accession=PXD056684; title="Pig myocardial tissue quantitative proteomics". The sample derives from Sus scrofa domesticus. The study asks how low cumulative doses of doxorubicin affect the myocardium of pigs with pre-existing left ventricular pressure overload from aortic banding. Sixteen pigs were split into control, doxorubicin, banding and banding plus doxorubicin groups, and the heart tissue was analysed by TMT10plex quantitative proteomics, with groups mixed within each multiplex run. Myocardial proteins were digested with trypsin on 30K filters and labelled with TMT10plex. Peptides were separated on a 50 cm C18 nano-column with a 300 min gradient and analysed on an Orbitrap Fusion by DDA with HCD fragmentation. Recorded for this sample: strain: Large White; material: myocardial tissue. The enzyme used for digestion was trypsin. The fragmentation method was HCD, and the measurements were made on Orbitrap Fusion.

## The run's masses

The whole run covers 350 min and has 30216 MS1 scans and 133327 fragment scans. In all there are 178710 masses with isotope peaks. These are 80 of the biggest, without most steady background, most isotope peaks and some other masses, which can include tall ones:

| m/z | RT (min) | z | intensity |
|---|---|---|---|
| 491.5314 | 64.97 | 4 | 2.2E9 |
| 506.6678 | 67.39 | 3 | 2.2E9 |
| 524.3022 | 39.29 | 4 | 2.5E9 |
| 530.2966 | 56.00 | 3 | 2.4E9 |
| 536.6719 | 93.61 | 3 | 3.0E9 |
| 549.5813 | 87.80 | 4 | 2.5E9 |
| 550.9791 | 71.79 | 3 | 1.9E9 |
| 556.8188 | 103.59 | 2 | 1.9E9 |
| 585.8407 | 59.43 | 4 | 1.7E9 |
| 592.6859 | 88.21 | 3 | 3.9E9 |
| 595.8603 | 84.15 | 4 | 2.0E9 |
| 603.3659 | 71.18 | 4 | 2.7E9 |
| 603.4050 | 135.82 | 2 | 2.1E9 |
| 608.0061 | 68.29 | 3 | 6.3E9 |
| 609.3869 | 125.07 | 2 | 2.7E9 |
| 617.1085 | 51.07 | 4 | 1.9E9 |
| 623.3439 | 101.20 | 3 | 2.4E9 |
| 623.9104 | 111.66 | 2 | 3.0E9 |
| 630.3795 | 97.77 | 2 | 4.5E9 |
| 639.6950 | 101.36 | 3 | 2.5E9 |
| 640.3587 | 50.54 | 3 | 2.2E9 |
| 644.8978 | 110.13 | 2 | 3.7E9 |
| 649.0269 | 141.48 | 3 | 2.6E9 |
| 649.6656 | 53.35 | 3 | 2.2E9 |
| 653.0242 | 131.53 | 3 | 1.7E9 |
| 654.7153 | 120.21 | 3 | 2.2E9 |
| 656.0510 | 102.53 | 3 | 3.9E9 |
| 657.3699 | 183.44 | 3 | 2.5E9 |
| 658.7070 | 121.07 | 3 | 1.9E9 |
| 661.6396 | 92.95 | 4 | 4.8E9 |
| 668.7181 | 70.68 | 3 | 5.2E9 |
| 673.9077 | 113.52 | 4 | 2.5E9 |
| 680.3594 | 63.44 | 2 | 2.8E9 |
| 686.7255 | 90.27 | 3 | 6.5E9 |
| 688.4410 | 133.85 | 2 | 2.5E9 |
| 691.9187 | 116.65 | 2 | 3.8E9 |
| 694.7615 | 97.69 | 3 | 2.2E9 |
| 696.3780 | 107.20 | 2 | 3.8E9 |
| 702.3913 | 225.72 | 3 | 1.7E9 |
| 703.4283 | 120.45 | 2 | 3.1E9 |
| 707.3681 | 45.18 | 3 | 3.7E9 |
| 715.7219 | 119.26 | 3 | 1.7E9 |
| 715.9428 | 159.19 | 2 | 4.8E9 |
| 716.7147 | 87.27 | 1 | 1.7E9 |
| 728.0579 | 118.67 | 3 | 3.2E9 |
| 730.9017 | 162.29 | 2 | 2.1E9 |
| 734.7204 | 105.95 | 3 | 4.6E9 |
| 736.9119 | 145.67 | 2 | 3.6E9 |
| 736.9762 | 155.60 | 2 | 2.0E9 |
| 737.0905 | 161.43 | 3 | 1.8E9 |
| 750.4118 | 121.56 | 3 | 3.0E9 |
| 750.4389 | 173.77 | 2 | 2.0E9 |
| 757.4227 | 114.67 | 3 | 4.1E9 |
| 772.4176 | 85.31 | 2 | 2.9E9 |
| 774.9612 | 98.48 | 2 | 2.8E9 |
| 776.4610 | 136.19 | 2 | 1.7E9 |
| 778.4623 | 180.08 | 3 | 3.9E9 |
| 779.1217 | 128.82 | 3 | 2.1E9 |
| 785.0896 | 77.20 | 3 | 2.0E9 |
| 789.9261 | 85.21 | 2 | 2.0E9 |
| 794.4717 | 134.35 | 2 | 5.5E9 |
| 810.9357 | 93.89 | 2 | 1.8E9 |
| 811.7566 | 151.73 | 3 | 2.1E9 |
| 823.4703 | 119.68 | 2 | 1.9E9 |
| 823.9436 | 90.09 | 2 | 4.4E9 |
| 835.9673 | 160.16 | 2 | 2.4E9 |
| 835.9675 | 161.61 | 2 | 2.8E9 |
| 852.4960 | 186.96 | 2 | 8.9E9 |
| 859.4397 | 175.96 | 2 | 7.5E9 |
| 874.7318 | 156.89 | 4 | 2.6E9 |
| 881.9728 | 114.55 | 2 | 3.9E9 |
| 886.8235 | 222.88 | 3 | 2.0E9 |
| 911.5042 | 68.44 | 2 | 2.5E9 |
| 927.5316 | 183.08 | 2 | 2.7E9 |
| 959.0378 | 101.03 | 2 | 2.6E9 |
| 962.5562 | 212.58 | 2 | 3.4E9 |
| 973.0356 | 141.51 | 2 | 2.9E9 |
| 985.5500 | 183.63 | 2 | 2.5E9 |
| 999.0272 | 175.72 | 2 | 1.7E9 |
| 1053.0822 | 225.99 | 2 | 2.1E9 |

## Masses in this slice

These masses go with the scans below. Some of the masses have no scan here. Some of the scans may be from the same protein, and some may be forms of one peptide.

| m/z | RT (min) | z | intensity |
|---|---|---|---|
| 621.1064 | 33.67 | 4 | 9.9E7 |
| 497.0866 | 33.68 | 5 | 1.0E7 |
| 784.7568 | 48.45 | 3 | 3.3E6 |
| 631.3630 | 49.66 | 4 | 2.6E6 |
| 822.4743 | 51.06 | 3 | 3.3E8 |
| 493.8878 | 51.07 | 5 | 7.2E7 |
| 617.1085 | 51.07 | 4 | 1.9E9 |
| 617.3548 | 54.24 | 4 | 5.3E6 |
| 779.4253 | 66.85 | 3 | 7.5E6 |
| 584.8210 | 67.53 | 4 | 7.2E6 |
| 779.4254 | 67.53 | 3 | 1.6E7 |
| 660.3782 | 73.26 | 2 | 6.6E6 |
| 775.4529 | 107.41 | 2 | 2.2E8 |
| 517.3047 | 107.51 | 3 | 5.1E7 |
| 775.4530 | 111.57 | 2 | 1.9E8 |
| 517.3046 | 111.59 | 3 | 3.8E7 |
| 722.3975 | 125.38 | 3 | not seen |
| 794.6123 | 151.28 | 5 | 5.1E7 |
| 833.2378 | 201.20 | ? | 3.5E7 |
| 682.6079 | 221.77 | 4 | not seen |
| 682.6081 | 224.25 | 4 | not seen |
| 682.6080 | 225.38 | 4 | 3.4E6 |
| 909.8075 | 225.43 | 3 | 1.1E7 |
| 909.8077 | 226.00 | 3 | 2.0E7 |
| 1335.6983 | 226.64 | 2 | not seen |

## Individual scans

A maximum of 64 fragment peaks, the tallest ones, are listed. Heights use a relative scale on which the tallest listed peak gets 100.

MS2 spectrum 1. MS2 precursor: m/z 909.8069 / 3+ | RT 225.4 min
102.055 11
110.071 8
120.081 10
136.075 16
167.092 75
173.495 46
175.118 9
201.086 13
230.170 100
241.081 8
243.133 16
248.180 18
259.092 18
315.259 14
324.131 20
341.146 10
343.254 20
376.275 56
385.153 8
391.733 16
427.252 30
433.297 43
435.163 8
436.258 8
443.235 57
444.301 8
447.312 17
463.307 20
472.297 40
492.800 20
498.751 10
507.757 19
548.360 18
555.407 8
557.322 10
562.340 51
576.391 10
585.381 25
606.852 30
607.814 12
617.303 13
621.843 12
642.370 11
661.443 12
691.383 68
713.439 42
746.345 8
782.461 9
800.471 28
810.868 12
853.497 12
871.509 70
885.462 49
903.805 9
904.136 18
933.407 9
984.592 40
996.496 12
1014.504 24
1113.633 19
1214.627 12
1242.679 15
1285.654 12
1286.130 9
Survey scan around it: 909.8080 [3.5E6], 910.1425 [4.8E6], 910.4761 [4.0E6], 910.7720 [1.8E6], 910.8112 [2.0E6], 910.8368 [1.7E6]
Peptide: (tmt)-LELQSALEEAEASLEH(cam)EEGK(tmt)
Conf.: probable
Alternative assignments: none found
From: Myosin-7 (MYH7, P79293)
Assigned peaks: 376.28 y1; 433.30 y2; 562.34 y3; 691.38 y4; 885.46 y5; 443.24 y5++; 1014.50 y6; 507.76 y6++; 1214.63 y8; 607.81 y8++; 1285.65 y9; 343.25 b1; 472.30 b2; 585.38 b3; 713.44 b4; 800.47 b5; 871.51 b6; 984.59 b7; 1113.63 b8; 1242.68 b9; 996.50 y6-H2O; 498.75 y6-H2O++; 782.46 b5-H2O; 853.50 b6-H2O; 315.26 a1; 444.30 a2; 903.81 prec-H2O+++; 904.14 prec-NH3+++; 201.09 internal EA; 241.08 internal EE-H2O; 243.13 internal EL; 259.09 internal EE; 324.13 internal EH(cam); 102.06 E immonium; 110.07 H immonium; 230.17 intact tag

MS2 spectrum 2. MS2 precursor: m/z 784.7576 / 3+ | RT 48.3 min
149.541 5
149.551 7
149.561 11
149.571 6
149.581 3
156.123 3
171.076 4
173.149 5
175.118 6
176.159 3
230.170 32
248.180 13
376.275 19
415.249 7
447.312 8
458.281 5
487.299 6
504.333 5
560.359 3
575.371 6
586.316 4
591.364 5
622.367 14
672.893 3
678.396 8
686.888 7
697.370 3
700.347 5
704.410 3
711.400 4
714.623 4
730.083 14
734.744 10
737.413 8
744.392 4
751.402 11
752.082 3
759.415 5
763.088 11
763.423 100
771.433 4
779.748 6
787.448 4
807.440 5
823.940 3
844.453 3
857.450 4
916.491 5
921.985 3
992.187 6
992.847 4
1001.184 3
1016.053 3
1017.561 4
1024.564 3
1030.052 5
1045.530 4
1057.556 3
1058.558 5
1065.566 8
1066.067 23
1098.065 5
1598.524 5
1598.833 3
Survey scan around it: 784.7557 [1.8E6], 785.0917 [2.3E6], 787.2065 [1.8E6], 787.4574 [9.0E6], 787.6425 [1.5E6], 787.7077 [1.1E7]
Peptide: (tmt)-K(succ)LAEK(tmt)DEEM(ox)EQAK(tmt)
Conf.: probable
Alternative assignments: none found
From: Myosin-7 (MYH7, P79293)
Assigned peaks: 376.28 y1; 447.31 y2; 575.37 y3; 704.41 y4; 458.28 b1; 622.37 b6++; 686.89 b7++; 751.40 b8++; 787.45 y5-CH4SO; 916.49 y6-CH4SO; 1045.53 y7-CH4SO; 763.42 prec-CH4SO+++; 230.17 intact tag

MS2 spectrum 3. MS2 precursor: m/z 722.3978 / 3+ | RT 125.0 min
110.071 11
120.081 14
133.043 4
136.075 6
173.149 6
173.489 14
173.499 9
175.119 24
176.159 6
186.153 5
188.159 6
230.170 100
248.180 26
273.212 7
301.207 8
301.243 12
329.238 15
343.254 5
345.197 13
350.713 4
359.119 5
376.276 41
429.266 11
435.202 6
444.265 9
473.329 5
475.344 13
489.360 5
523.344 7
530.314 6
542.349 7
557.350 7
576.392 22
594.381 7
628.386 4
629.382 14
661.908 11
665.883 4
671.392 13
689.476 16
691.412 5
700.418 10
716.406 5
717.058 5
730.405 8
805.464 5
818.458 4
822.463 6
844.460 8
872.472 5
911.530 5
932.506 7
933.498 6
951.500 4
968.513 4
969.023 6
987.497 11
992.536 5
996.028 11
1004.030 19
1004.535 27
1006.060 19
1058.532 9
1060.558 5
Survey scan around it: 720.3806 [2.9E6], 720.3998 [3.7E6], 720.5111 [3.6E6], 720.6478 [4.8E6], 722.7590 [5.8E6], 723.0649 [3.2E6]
Peptide: (tmt)-AQLEFNQIK(tmt)AEMER
Conf.: confident
Alternative assignments: none found
From: Myosin-7 (MYH7, P79293)
Assigned peaks: 175.12 y1; 435.20 y3; 992.54 y6; 301.21 b1; 429.27 b2; 542.35 b3; 671.39 b4; 818.46 b5; 932.51 b6; 1060.56 b7; 996.03 b13++; 273.21 a1; 120.08 F immonium; 230.17 intact tag
Probably mixed in: (tmt)-DVIATDK(tmt)EEIAFK(tmt), charge 3, m/z 722.76; its peaks: 376.28 y1; 444.27 b2; 523.34 y2; 557.35 b3; 594.38 y3; 628.39 b4; 844.46 b6

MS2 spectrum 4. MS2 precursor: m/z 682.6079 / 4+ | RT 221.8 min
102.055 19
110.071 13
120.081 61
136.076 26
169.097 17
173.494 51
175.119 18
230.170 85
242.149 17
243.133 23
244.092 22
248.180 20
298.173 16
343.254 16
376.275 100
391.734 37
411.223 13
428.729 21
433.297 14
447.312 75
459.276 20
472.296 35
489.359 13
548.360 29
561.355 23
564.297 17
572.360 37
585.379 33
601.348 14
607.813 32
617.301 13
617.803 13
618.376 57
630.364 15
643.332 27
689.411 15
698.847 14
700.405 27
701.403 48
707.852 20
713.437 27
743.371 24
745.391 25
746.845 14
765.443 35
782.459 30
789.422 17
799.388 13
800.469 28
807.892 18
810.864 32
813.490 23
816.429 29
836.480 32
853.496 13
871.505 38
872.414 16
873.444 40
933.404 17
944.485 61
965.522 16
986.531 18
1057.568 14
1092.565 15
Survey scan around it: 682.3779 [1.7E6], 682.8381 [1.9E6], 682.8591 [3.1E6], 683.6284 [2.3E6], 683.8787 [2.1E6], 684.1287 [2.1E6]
Same neutral mass as scan 1, in a different charge state, but 4 min earlier. Recurring here: that scan's b2, b3, b4, b5, b6, y1, y2 and y8++.
Peptide: (tmt)-LELQSALEEAEASLEH(cam)EEGK(tmt)
Conf.: possible
Alternative assignments: (tmt)-LELQSALEEAEASLEHEE(cam)GK(tmt) [unlikely]
The doubt is over which residue is modified.
From: Myosin-7 (MYH7, P79293), if the peptide is right
Assigned peaks (top candidate): 376.28 y1; 433.30 y2; 564.30 y7++; 607.81 y8++; 643.33 y9++; 707.85 y10++; 743.37 y11++; 807.89 y12++; 872.41 y13++; 343.25 b1; 472.30 b2; 585.38 b3; 713.44 b4; 800.47 b5; 871.51 b6; 698.85 y10-H2O++; 782.46 b5-H2O; 853.50 b6-H2O; 102.06 E immonium; 110.07 H immonium; 230.17 intact tag

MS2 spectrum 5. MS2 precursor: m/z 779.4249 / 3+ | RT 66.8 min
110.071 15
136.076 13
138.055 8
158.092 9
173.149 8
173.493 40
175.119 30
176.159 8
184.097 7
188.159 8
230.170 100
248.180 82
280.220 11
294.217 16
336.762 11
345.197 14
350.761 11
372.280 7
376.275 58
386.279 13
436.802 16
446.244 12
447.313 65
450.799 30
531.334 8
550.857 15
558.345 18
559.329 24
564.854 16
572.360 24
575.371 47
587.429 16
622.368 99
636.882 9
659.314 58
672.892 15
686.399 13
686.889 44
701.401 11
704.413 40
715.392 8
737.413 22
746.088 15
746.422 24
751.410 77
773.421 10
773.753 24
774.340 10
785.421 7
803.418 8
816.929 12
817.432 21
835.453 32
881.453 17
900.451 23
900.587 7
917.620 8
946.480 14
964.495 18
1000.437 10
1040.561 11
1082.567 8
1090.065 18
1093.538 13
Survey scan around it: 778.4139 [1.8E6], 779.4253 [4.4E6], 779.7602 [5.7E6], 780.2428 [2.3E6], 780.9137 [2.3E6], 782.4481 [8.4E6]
Relative to scan 2, the neutral mass is about 16.00 Da lighter. Recurring here: scan 2's b6++, b7++, b8++, y1, y2, y3 and y4.
Peptide: (tmt)-K(tmt)LAEK(succ)DEEMEQAK(tmt)
Conf.: probable
Alternative assignments: none found
From: Myosin-7 (MYH7, P79293)
Assigned peaks: 376.28 y1; 447.31 y2; 575.37 y3; 704.41 y4; 835.45 y5; 964.50 y6; 1093.54 y7; 587.43 b1; 294.22 b1++; 350.76 b2++; 386.28 b3++; 900.59 b4; 450.80 b4++; 564.85 b5++; 622.37 b6++; 686.89 b7++; 751.41 b8++; 816.93 b9++; 881.45 b10++; 558.35 y3-NH3; 686.40 y4-H2O; 946.48 y6-H2O; 773.42 prec-H2O+++; 773.75 prec-NH3+++; 230.17 intact tag; 817.43 b9++ isotope

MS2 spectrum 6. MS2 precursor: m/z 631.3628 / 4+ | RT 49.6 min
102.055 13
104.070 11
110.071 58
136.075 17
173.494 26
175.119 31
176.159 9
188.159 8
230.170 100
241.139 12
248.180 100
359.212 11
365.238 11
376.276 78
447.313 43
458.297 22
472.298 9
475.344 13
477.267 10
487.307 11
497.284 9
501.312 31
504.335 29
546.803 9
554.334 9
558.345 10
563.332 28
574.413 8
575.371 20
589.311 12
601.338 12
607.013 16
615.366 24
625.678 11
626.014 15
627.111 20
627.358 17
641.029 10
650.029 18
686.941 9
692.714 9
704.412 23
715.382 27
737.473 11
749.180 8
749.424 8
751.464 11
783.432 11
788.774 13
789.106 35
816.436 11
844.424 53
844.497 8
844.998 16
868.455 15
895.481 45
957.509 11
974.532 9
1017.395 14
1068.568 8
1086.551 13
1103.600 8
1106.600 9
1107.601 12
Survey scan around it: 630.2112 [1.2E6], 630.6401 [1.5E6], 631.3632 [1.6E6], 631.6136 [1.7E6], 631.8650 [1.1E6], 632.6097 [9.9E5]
Compared with scan 5, the neutral mass is about 186.17 Da heavier. Recurring here: scan 5's y1, y2, y3 and y4. Moved by the same mass, divided by the ion's charge: that scan's b8++ to 844.50, b10++ to 974.53.
Peptide: (tmt)-K(tmt)LAEK(tmt)DEE(cam)MEQAK(tmt)
Conf.: likely
Alternative assignments: none found
From: Myosin-7 (MYH7, P79293), if the peptide is right
Assigned peaks: 376.28 y1; 447.31 y2; 575.37 y3; 704.41 y4; 686.94 b6++; 458.30 b6+++; 751.46 b7++; 501.31 b7+++; 844.50 b8++; 563.33 b8+++; 607.01 b9+++; 974.53 b10++; 650.03 b10+++; 692.71 b11+++; 558.35 y3-NH3; 627.11 prec-NH3++++; 102.06 E immonium; 230.17 intact tag; 627.36 prec-NH3++++ isotope; 845.00 b8++ isotope

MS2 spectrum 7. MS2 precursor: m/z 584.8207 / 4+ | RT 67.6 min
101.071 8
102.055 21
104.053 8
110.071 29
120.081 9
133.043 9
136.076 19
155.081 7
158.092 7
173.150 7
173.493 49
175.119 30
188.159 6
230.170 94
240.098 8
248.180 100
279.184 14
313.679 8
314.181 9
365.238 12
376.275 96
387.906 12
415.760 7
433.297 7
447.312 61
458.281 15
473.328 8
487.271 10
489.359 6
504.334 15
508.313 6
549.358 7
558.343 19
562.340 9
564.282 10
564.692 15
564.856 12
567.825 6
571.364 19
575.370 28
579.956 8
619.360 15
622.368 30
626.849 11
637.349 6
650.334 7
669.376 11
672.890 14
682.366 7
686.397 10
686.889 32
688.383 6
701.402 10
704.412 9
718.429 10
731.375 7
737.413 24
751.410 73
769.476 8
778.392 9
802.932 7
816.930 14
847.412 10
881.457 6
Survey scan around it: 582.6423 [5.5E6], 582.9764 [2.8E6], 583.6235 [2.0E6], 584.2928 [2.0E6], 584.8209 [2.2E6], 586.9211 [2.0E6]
Same neutral mass as scan 5, in a different charge state. A modification may sit on another residue here, which would move the fragments between the two sites. Shared peaks include scan 5's b7++, b8++, b9++, b10++, y1, y2, y3 and y4.
Peptide: (tmt)-K(succ)LAEK(tmt)DEEMEQAK(tmt)
Conf.: probable
Alternative assignments: none found
From: Myosin-7 (MYH7, P79293)
Assigned peaks: 376.28 y1; 447.31 y2; 575.37 y3; 704.41 y4; 458.28 b1; 571.36 b2; 564.86 b5++; 622.37 b6++; 686.89 b7++; 751.41 b8++; 816.93 b9++; 881.46 b10++; 558.34 y3-NH3; 686.40 y4-H2O; 731.38 internal EK(tmt)DE; 101.07 Q immonium; 102.06 E immonium; 104.05 M immonium; 230.17 intact tag

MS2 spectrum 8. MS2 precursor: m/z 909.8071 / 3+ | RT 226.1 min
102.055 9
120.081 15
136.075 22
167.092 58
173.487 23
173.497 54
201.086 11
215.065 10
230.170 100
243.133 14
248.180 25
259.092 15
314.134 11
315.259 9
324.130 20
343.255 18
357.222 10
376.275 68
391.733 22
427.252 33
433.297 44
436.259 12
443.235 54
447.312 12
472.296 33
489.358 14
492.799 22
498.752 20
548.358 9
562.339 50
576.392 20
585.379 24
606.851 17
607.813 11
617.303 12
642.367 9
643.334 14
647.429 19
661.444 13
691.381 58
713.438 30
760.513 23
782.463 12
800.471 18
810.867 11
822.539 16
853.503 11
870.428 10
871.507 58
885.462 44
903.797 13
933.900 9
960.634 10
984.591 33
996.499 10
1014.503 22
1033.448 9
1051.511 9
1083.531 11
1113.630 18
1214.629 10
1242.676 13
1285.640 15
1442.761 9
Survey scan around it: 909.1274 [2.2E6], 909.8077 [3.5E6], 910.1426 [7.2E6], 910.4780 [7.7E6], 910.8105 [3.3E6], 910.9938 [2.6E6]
Same precursor as scan 1. Shared peaks include that scan's y2, y3, y4, y5, y5++, y6, y8 and y8++.
Peptide: (tmt)-LELQSALEEAEASLEH(cam)EEGK(tmt)
Conf.: probable
Alternative assignments: none found
From: Myosin-7 (MYH7, P79293)
Assigned peaks: 376.28 y1; 433.30 y2; 562.34 y3; 691.38 y4; 885.46 y5; 443.24 y5++; 1014.50 y6; 1214.63 y8; 607.81 y8++; 643.33 y9++; 343.26 b1; 472.30 b2; 585.38 b3; 713.44 b4; 800.47 b5; 871.51 b6; 984.59 b7; 1113.63 b8; 1242.68 b9; 1442.76 b11; 1083.53 b17++; 996.50 y6-H2O; 498.75 y6-H2O++; 782.46 b5-H2O; 853.50 b6-H2O; 315.26 a1; 903.80 prec-H2O+++; 201.09 internal EA; 243.13 internal EL; 259.09 internal EE; 324.13 internal EH(cam); 102.06 E immonium; 230.17 intact tag

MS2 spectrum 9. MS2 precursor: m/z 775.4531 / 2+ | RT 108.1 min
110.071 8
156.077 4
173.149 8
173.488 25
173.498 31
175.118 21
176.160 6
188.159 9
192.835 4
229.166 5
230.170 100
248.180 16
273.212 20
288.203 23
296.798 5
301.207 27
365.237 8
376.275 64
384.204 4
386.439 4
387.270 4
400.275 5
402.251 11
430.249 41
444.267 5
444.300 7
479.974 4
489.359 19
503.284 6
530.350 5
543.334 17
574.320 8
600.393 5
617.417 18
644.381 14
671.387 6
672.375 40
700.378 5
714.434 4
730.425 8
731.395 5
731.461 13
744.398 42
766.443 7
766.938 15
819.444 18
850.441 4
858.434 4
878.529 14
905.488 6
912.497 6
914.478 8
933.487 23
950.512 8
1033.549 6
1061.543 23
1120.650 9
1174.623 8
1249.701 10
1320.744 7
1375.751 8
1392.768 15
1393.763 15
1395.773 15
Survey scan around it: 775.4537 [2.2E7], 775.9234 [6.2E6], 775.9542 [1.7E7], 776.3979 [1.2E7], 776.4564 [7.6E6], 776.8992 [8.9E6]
Peptide: (tmt)-AQ(deam)LEFNQIK(tmt)
Conf.: confident
Alternative assignments: none found
From: Myosin-7 (MYH7, P79293)
Assigned peaks: 376.28 y1; 489.36 y2; 617.42 y3; 731.46 y4; 878.53 y5; 1120.65 y7; 1249.70 y8; 301.21 b1; 430.25 b2; 543.33 b3; 672.38 b4; 819.44 b5; 933.49 b6; 1061.54 b7; 1174.62 b8; 600.39 y3-NH3; 714.43 y4-NH3; 273.21 a1; 402.25 a2; 644.38 a4; 905.49 a6; 1033.55 a7; 766.44 prec-H2O++; 766.94 prec-NH3++; 230.17 intact tag

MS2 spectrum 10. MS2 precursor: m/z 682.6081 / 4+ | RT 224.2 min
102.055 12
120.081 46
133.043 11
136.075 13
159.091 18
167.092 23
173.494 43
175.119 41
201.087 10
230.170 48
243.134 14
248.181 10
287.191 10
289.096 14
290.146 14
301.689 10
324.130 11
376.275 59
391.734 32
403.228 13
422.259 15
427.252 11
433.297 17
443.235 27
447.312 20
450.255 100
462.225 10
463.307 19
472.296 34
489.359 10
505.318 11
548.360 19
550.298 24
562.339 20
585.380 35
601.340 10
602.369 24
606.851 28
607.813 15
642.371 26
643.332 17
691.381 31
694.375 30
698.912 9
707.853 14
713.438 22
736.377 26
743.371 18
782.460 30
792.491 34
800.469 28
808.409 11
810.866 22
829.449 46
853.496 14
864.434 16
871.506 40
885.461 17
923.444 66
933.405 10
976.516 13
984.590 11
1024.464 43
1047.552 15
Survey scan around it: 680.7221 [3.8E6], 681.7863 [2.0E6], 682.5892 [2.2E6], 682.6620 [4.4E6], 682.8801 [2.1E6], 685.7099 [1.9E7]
The same neutral mass as scan 8, in a different charge state, but 2 min earlier. The peaks in common include that scan's y1, y2, y3, y4, y5, y5++, y8++ and y9++.
Peptide: (tmt)-LELQSALEEAEASLEH(cam)EEGK(tmt)
Conf.: probable
Alternative assignments: none found
From: Myosin-7 (MYH7, P79293)
Assigned peaks: 376.28 y1; 433.30 y2; 562.34 y3; 691.38 y4; 885.46 y5; 443.24 y5++; 607.81 y8++; 643.33 y9++; 707.85 y10++; 743.37 y11++; 472.30 b2; 585.38 b3; 713.44 b4; 800.47 b5; 871.51 b6; 984.59 b7; 782.46 b5-H2O; 853.50 b6-H2O; 102.06 E immonium; 230.17 intact tag

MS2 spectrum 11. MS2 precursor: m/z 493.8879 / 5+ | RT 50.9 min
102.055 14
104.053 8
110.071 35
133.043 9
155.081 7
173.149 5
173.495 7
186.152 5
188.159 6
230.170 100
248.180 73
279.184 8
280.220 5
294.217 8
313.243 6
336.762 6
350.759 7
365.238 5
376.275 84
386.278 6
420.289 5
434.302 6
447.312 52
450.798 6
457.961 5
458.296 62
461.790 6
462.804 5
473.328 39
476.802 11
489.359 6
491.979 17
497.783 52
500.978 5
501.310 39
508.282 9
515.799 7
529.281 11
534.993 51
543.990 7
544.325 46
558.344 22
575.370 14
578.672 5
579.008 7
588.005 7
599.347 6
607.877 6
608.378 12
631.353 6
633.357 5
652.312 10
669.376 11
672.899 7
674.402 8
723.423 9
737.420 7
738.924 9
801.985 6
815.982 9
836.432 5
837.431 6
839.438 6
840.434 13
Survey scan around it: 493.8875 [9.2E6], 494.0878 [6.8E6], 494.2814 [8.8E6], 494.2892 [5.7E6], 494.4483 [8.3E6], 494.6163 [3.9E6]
Against scan 7, the neutral mass is about 129.15 Da heavier. The peaks in common include scan 7's y1, y2 and y3. Moved by the same mass, divided by the ion's charge: scan 7's b8++ to 815.98.
Peptide: (tmt)-K(tmt)LAEK(tmt)DEEMEQAK(tmt)
Conf.: confident
Alternative assignments: none found
From: Myosin-7 (MYH7, P79293)
Assigned peaks: 376.28 y1; 447.31 y2; 575.37 y3; 294.22 b1++; 350.76 b2++; 386.28 b3++; 450.80 b4++; 458.30 b6+++; 501.31 b7+++; 815.98 b8++; 544.33 b8+++; 588.01 b9+++; 558.34 y3-NH3; 102.06 E immonium; 104.05 M immonium; 230.17 intact tag

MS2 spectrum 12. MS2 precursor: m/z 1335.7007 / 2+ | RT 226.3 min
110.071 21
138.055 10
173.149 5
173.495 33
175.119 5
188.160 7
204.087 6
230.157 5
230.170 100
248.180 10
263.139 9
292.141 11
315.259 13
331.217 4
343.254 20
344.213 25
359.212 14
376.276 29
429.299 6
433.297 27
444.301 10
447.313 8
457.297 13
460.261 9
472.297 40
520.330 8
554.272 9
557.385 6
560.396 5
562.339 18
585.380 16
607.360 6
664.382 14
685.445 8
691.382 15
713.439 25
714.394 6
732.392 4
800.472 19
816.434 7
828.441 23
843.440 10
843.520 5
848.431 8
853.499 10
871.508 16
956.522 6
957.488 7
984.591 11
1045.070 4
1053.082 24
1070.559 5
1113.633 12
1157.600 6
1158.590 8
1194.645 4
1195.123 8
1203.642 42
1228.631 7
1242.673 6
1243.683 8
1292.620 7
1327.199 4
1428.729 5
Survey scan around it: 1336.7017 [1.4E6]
Compared with scan 1, the neutral mass is about 57.01 Da lighter. Shared peaks include scan 1's b6, b7, b8, b9, y1, y2, y3 and y4. Moved by the same mass: scan 1's y5 to 828.44, y6 to 957.49, y8 to 1157.60, y9 to 1228.63.
Peptide: (tmt)-LELQSALEEAEASLEHEEGK(tmt)
Conf.: confident
Alternative assignments: none found
From: Myosin-7 (MYH7, P79293)
Assigned peaks: 376.28 y1; 433.30 y2; 562.34 y3; 691.38 y4; 828.44 y5; 957.49 y6; 1070.56 y7; 1157.60 y8; 1228.63 y9; 343.25 b1; 472.30 b2; 585.38 b3; 713.44 b4; 800.47 b5; 871.51 b6; 984.59 b7; 1113.63 b8; 1242.67 b9; 853.50 b6-H2O; 315.26 a1; 444.30 a2; 557.39 a3; 685.45 a4; 110.07 H immonium; 230.17 intact tag; 1243.68 b9 isotope

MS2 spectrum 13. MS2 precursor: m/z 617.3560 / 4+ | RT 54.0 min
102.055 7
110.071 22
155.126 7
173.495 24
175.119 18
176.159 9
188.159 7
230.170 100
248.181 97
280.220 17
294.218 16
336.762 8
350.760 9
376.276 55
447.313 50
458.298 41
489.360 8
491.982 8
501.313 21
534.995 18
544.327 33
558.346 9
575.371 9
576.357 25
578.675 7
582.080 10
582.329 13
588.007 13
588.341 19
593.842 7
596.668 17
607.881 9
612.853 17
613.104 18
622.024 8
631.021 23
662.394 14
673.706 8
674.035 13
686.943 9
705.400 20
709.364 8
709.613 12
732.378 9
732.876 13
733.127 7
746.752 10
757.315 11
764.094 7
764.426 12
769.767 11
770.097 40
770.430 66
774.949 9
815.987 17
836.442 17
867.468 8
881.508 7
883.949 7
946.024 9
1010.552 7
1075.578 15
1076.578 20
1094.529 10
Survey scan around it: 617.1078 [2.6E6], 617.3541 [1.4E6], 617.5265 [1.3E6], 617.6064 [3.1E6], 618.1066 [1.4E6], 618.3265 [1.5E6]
Compared with scan 11, this peptide measures about 0.99 Da heavier. The peaks in common include that scan's b2++, b6+++, b7+++, b8++, b8+++, b9+++, y1 and y2. Shifted by that mass: that scan's y3 to 576.36.
Peptide: (tmt)-K(tmt)LAEK(tmt)DEEMEQ(deam)AK(tmt)
Conf.: confident
Alternative assignments: none found
From: Myosin-7 (MYH7, P79293)
Assigned peaks: 376.28 y1; 447.31 y2; 576.36 y3; 705.40 y4; 836.44 y5; 1094.53 y7; 883.95 y11++; 294.22 b1++; 350.76 b2++; 686.94 b6++; 458.30 b6+++; 501.31 b7+++; 815.99 b8++; 544.33 b8+++; 881.51 b9++; 588.01 b9+++; 946.02 b10++; 631.02 b10+++; 1010.55 b11++; 674.04 b11+++; 558.35 y3-H2O; 612.85 prec-H2O++++; 613.10 prec-NH3++++; 102.06 E immonium; 230.17 intact tag; 588.34 b9+++ isotope

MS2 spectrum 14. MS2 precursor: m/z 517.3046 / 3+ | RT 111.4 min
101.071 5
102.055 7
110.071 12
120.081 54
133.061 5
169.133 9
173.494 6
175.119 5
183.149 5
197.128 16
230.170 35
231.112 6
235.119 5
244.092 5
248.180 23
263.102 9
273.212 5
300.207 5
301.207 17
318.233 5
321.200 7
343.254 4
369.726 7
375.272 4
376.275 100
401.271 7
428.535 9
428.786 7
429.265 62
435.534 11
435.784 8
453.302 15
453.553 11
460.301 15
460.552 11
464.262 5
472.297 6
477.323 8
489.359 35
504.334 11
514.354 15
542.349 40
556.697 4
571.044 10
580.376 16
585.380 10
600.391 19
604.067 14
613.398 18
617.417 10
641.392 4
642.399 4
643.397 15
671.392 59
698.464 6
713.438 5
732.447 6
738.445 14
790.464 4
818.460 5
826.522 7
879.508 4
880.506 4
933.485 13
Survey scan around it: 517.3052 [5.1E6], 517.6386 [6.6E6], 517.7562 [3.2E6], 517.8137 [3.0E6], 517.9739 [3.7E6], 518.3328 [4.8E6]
Same neutral mass as scan 9, at another charge, but 3 min later. A modification may sit on another residue here, which would move the fragments between the two sites. The peaks in common include scan 9's b1, b6, y1, y2 and y3.
Peptide: (tmt)-AQLEFN(deam)QIK(tmt)
Conf.: confident
Alternative assignments: none found
From: Myosin-7 (MYH7, P79293)
Assigned peaks: 376.28 y1; 489.36 y2; 617.42 y3; 732.45 y4; 879.51 y5; 301.21 b1; 429.27 b2; 542.35 b3; 671.39 b4; 818.46 b5; 933.49 b6; 600.39 y3-NH3; 273.21 a1; 401.27 a2; 514.35 a3; 643.40 a4; 790.46 a5; 244.09 internal N(deam)Q; 263.10 internal FN(deam); 101.07 Q immonium; 102.06 E immonium; 120.08 F immonium; 230.17 intact tag; 880.51 y5 isotope

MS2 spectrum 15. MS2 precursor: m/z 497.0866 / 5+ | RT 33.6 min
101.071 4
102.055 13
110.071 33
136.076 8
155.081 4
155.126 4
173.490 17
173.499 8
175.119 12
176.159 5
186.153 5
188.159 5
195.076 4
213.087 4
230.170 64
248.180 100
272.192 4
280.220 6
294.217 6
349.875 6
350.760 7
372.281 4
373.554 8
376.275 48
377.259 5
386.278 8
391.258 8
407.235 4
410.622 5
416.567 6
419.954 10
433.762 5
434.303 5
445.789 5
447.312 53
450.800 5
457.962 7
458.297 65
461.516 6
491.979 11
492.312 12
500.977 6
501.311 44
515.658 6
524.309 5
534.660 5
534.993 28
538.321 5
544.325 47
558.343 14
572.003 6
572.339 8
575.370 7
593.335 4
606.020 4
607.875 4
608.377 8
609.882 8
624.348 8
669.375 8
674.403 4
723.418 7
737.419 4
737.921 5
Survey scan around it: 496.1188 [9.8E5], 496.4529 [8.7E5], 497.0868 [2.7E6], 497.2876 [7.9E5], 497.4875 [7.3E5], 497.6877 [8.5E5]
Against scan 11, this peptide measures about 15.99 Da heavier. Shared peaks include scan 11's b3++, b4++, b6+++, b7+++, b8+++, y1, y2 and y3. Shifted by that mass, divided by the ion's charge: that scan's b9+++ to 593.34.
Peptide: (tmt)-K(tmt)LAEK(tmt)DEEM(ox)EQAK(tmt)
Conf.: confident
Alternative assignments: none found
From: Myosin-7 (MYH7, P79293)
Assigned peaks: 376.28 y1; 447.31 y2; 575.37 y3; 294.22 b1++; 350.76 b2++; 386.28 b3++; 450.80 b4++; 419.95 b5+++; 458.30 b6+++; 501.31 b7+++; 544.33 b8+++; 593.34 b9+++; 558.34 y3-NH3; 101.07 Q immonium; 102.06 E immonium; 230.17 intact tag

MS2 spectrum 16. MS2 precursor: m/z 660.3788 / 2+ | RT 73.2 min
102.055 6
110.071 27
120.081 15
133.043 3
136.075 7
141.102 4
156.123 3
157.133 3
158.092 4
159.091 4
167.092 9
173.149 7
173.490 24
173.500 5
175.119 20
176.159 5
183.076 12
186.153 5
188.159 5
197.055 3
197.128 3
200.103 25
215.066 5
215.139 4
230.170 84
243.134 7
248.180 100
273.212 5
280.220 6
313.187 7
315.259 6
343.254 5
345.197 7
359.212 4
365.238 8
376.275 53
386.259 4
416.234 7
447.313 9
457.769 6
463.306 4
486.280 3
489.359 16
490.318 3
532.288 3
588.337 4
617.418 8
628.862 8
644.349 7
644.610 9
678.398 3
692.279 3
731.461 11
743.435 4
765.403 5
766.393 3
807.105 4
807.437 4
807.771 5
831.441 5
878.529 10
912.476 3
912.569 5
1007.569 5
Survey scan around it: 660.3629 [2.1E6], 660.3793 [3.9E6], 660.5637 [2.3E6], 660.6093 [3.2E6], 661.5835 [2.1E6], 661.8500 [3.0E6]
Compared with scan 9, the neutral mass is about 230.15 Da lighter. Recurring here: that scan's y1, y2, y3, y4 and y5. Shifted by that mass: that scan's b2 to 200.10, b3 to 313.19.
Peptide: AQLEFNQIK(tmt)
Conf.: confident
Alternative assignments: none found
From: Myosin-7 (MYH7, P79293)
Assigned peaks: 376.28 y1; 489.36 y2; 617.42 y3; 731.46 y4; 878.53 y5; 1007.57 y6; 200.10 b2; 313.19 b3; 183.08 b2-NH3; 102.06 E immonium; 120.08 F immonium; 230.17 intact tag

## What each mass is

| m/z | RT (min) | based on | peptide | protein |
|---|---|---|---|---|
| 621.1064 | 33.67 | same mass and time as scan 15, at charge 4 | (tmt)-K(tmt)LAEK(tmt)DEEM(ox)EQAK(tmt) | MYH7 |
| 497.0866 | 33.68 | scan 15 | (tmt)-K(tmt)LAEK(tmt)DEEM(ox)EQAK(tmt) | MYH7 |
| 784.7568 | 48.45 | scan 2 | (tmt)-K(succ)LAEK(tmt)DEEM(ox)EQAK(tmt) | MYH7 |
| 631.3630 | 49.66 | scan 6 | (tmt)-K(tmt)LAEK(tmt)DEE(cam)MEQAK(tmt) (uncertain) | MYH7, if the peptide is right |
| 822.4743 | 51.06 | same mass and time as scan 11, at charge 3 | (tmt)-K(tmt)LAEK(tmt)DEEMEQAK(tmt) | MYH7 |
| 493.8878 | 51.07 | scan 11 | (tmt)-K(tmt)LAEK(tmt)DEEMEQAK(tmt) | MYH7 |
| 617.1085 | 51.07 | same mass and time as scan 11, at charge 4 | (tmt)-K(tmt)LAEK(tmt)DEEMEQAK(tmt) | MYH7 |
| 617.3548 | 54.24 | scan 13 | (tmt)-K(tmt)LAEK(tmt)DEEMEQ(deam)AK(tmt) | MYH7 |
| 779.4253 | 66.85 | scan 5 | (tmt)-K(tmt)LAEK(succ)DEEMEQAK(tmt) | MYH7 |
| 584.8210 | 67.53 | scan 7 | (tmt)-K(succ)LAEK(tmt)DEEMEQAK(tmt) | MYH7 |
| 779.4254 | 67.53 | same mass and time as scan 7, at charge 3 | (tmt)-K(succ)LAEK(tmt)DEEMEQAK(tmt) | MYH7 |
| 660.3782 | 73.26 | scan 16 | AQLEFNQIK(tmt) | MYH7 |
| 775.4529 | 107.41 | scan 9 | (tmt)-AQ(deam)LEFNQIK(tmt) | MYH7 |
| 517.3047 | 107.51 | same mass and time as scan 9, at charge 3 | (tmt)-AQ(deam)LEFNQIK(tmt) | MYH7 |
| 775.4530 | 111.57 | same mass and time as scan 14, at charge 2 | (tmt)-AQLEFN(deam)QIK(tmt) | MYH7 |
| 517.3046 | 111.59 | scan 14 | (tmt)-AQLEFN(deam)QIK(tmt) | MYH7 |
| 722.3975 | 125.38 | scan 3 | (tmt)-AQLEFNQIK(tmt)AEMER | MYH7 |
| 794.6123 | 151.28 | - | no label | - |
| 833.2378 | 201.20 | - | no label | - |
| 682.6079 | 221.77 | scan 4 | (tmt)-LELQSALEEAEASLEH(cam)EEGK(tmt) (uncertain) | MYH7, if the peptide is right |
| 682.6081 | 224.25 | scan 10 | (tmt)-LELQSALEEAEASLEH(cam)EEGK(tmt) | MYH7 |
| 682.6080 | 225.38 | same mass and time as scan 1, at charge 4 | (tmt)-LELQSALEEAEASLEH(cam)EEGK(tmt) | MYH7 |
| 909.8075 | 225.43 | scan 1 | (tmt)-LELQSALEEAEASLEH(cam)EEGK(tmt) | MYH7 |
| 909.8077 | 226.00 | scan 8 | (tmt)-LELQSALEEAEASLEH(cam)EEGK(tmt) | MYH7 |
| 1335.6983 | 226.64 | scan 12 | (tmt)-LELQSALEEAEASLEHEEGK(tmt) | MYH7 |

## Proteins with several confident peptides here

- Scans 1, 2, 3, 5, 7, 8, 9, 10, 11, 12, 13, 14, 15 and 16: 4 peptides of Myosin-7 (MYH7, P79293). These scans cover residues 1538-1557 and 1561-1587 of its 1935 residues. Scans 4 and 6 may belong here too.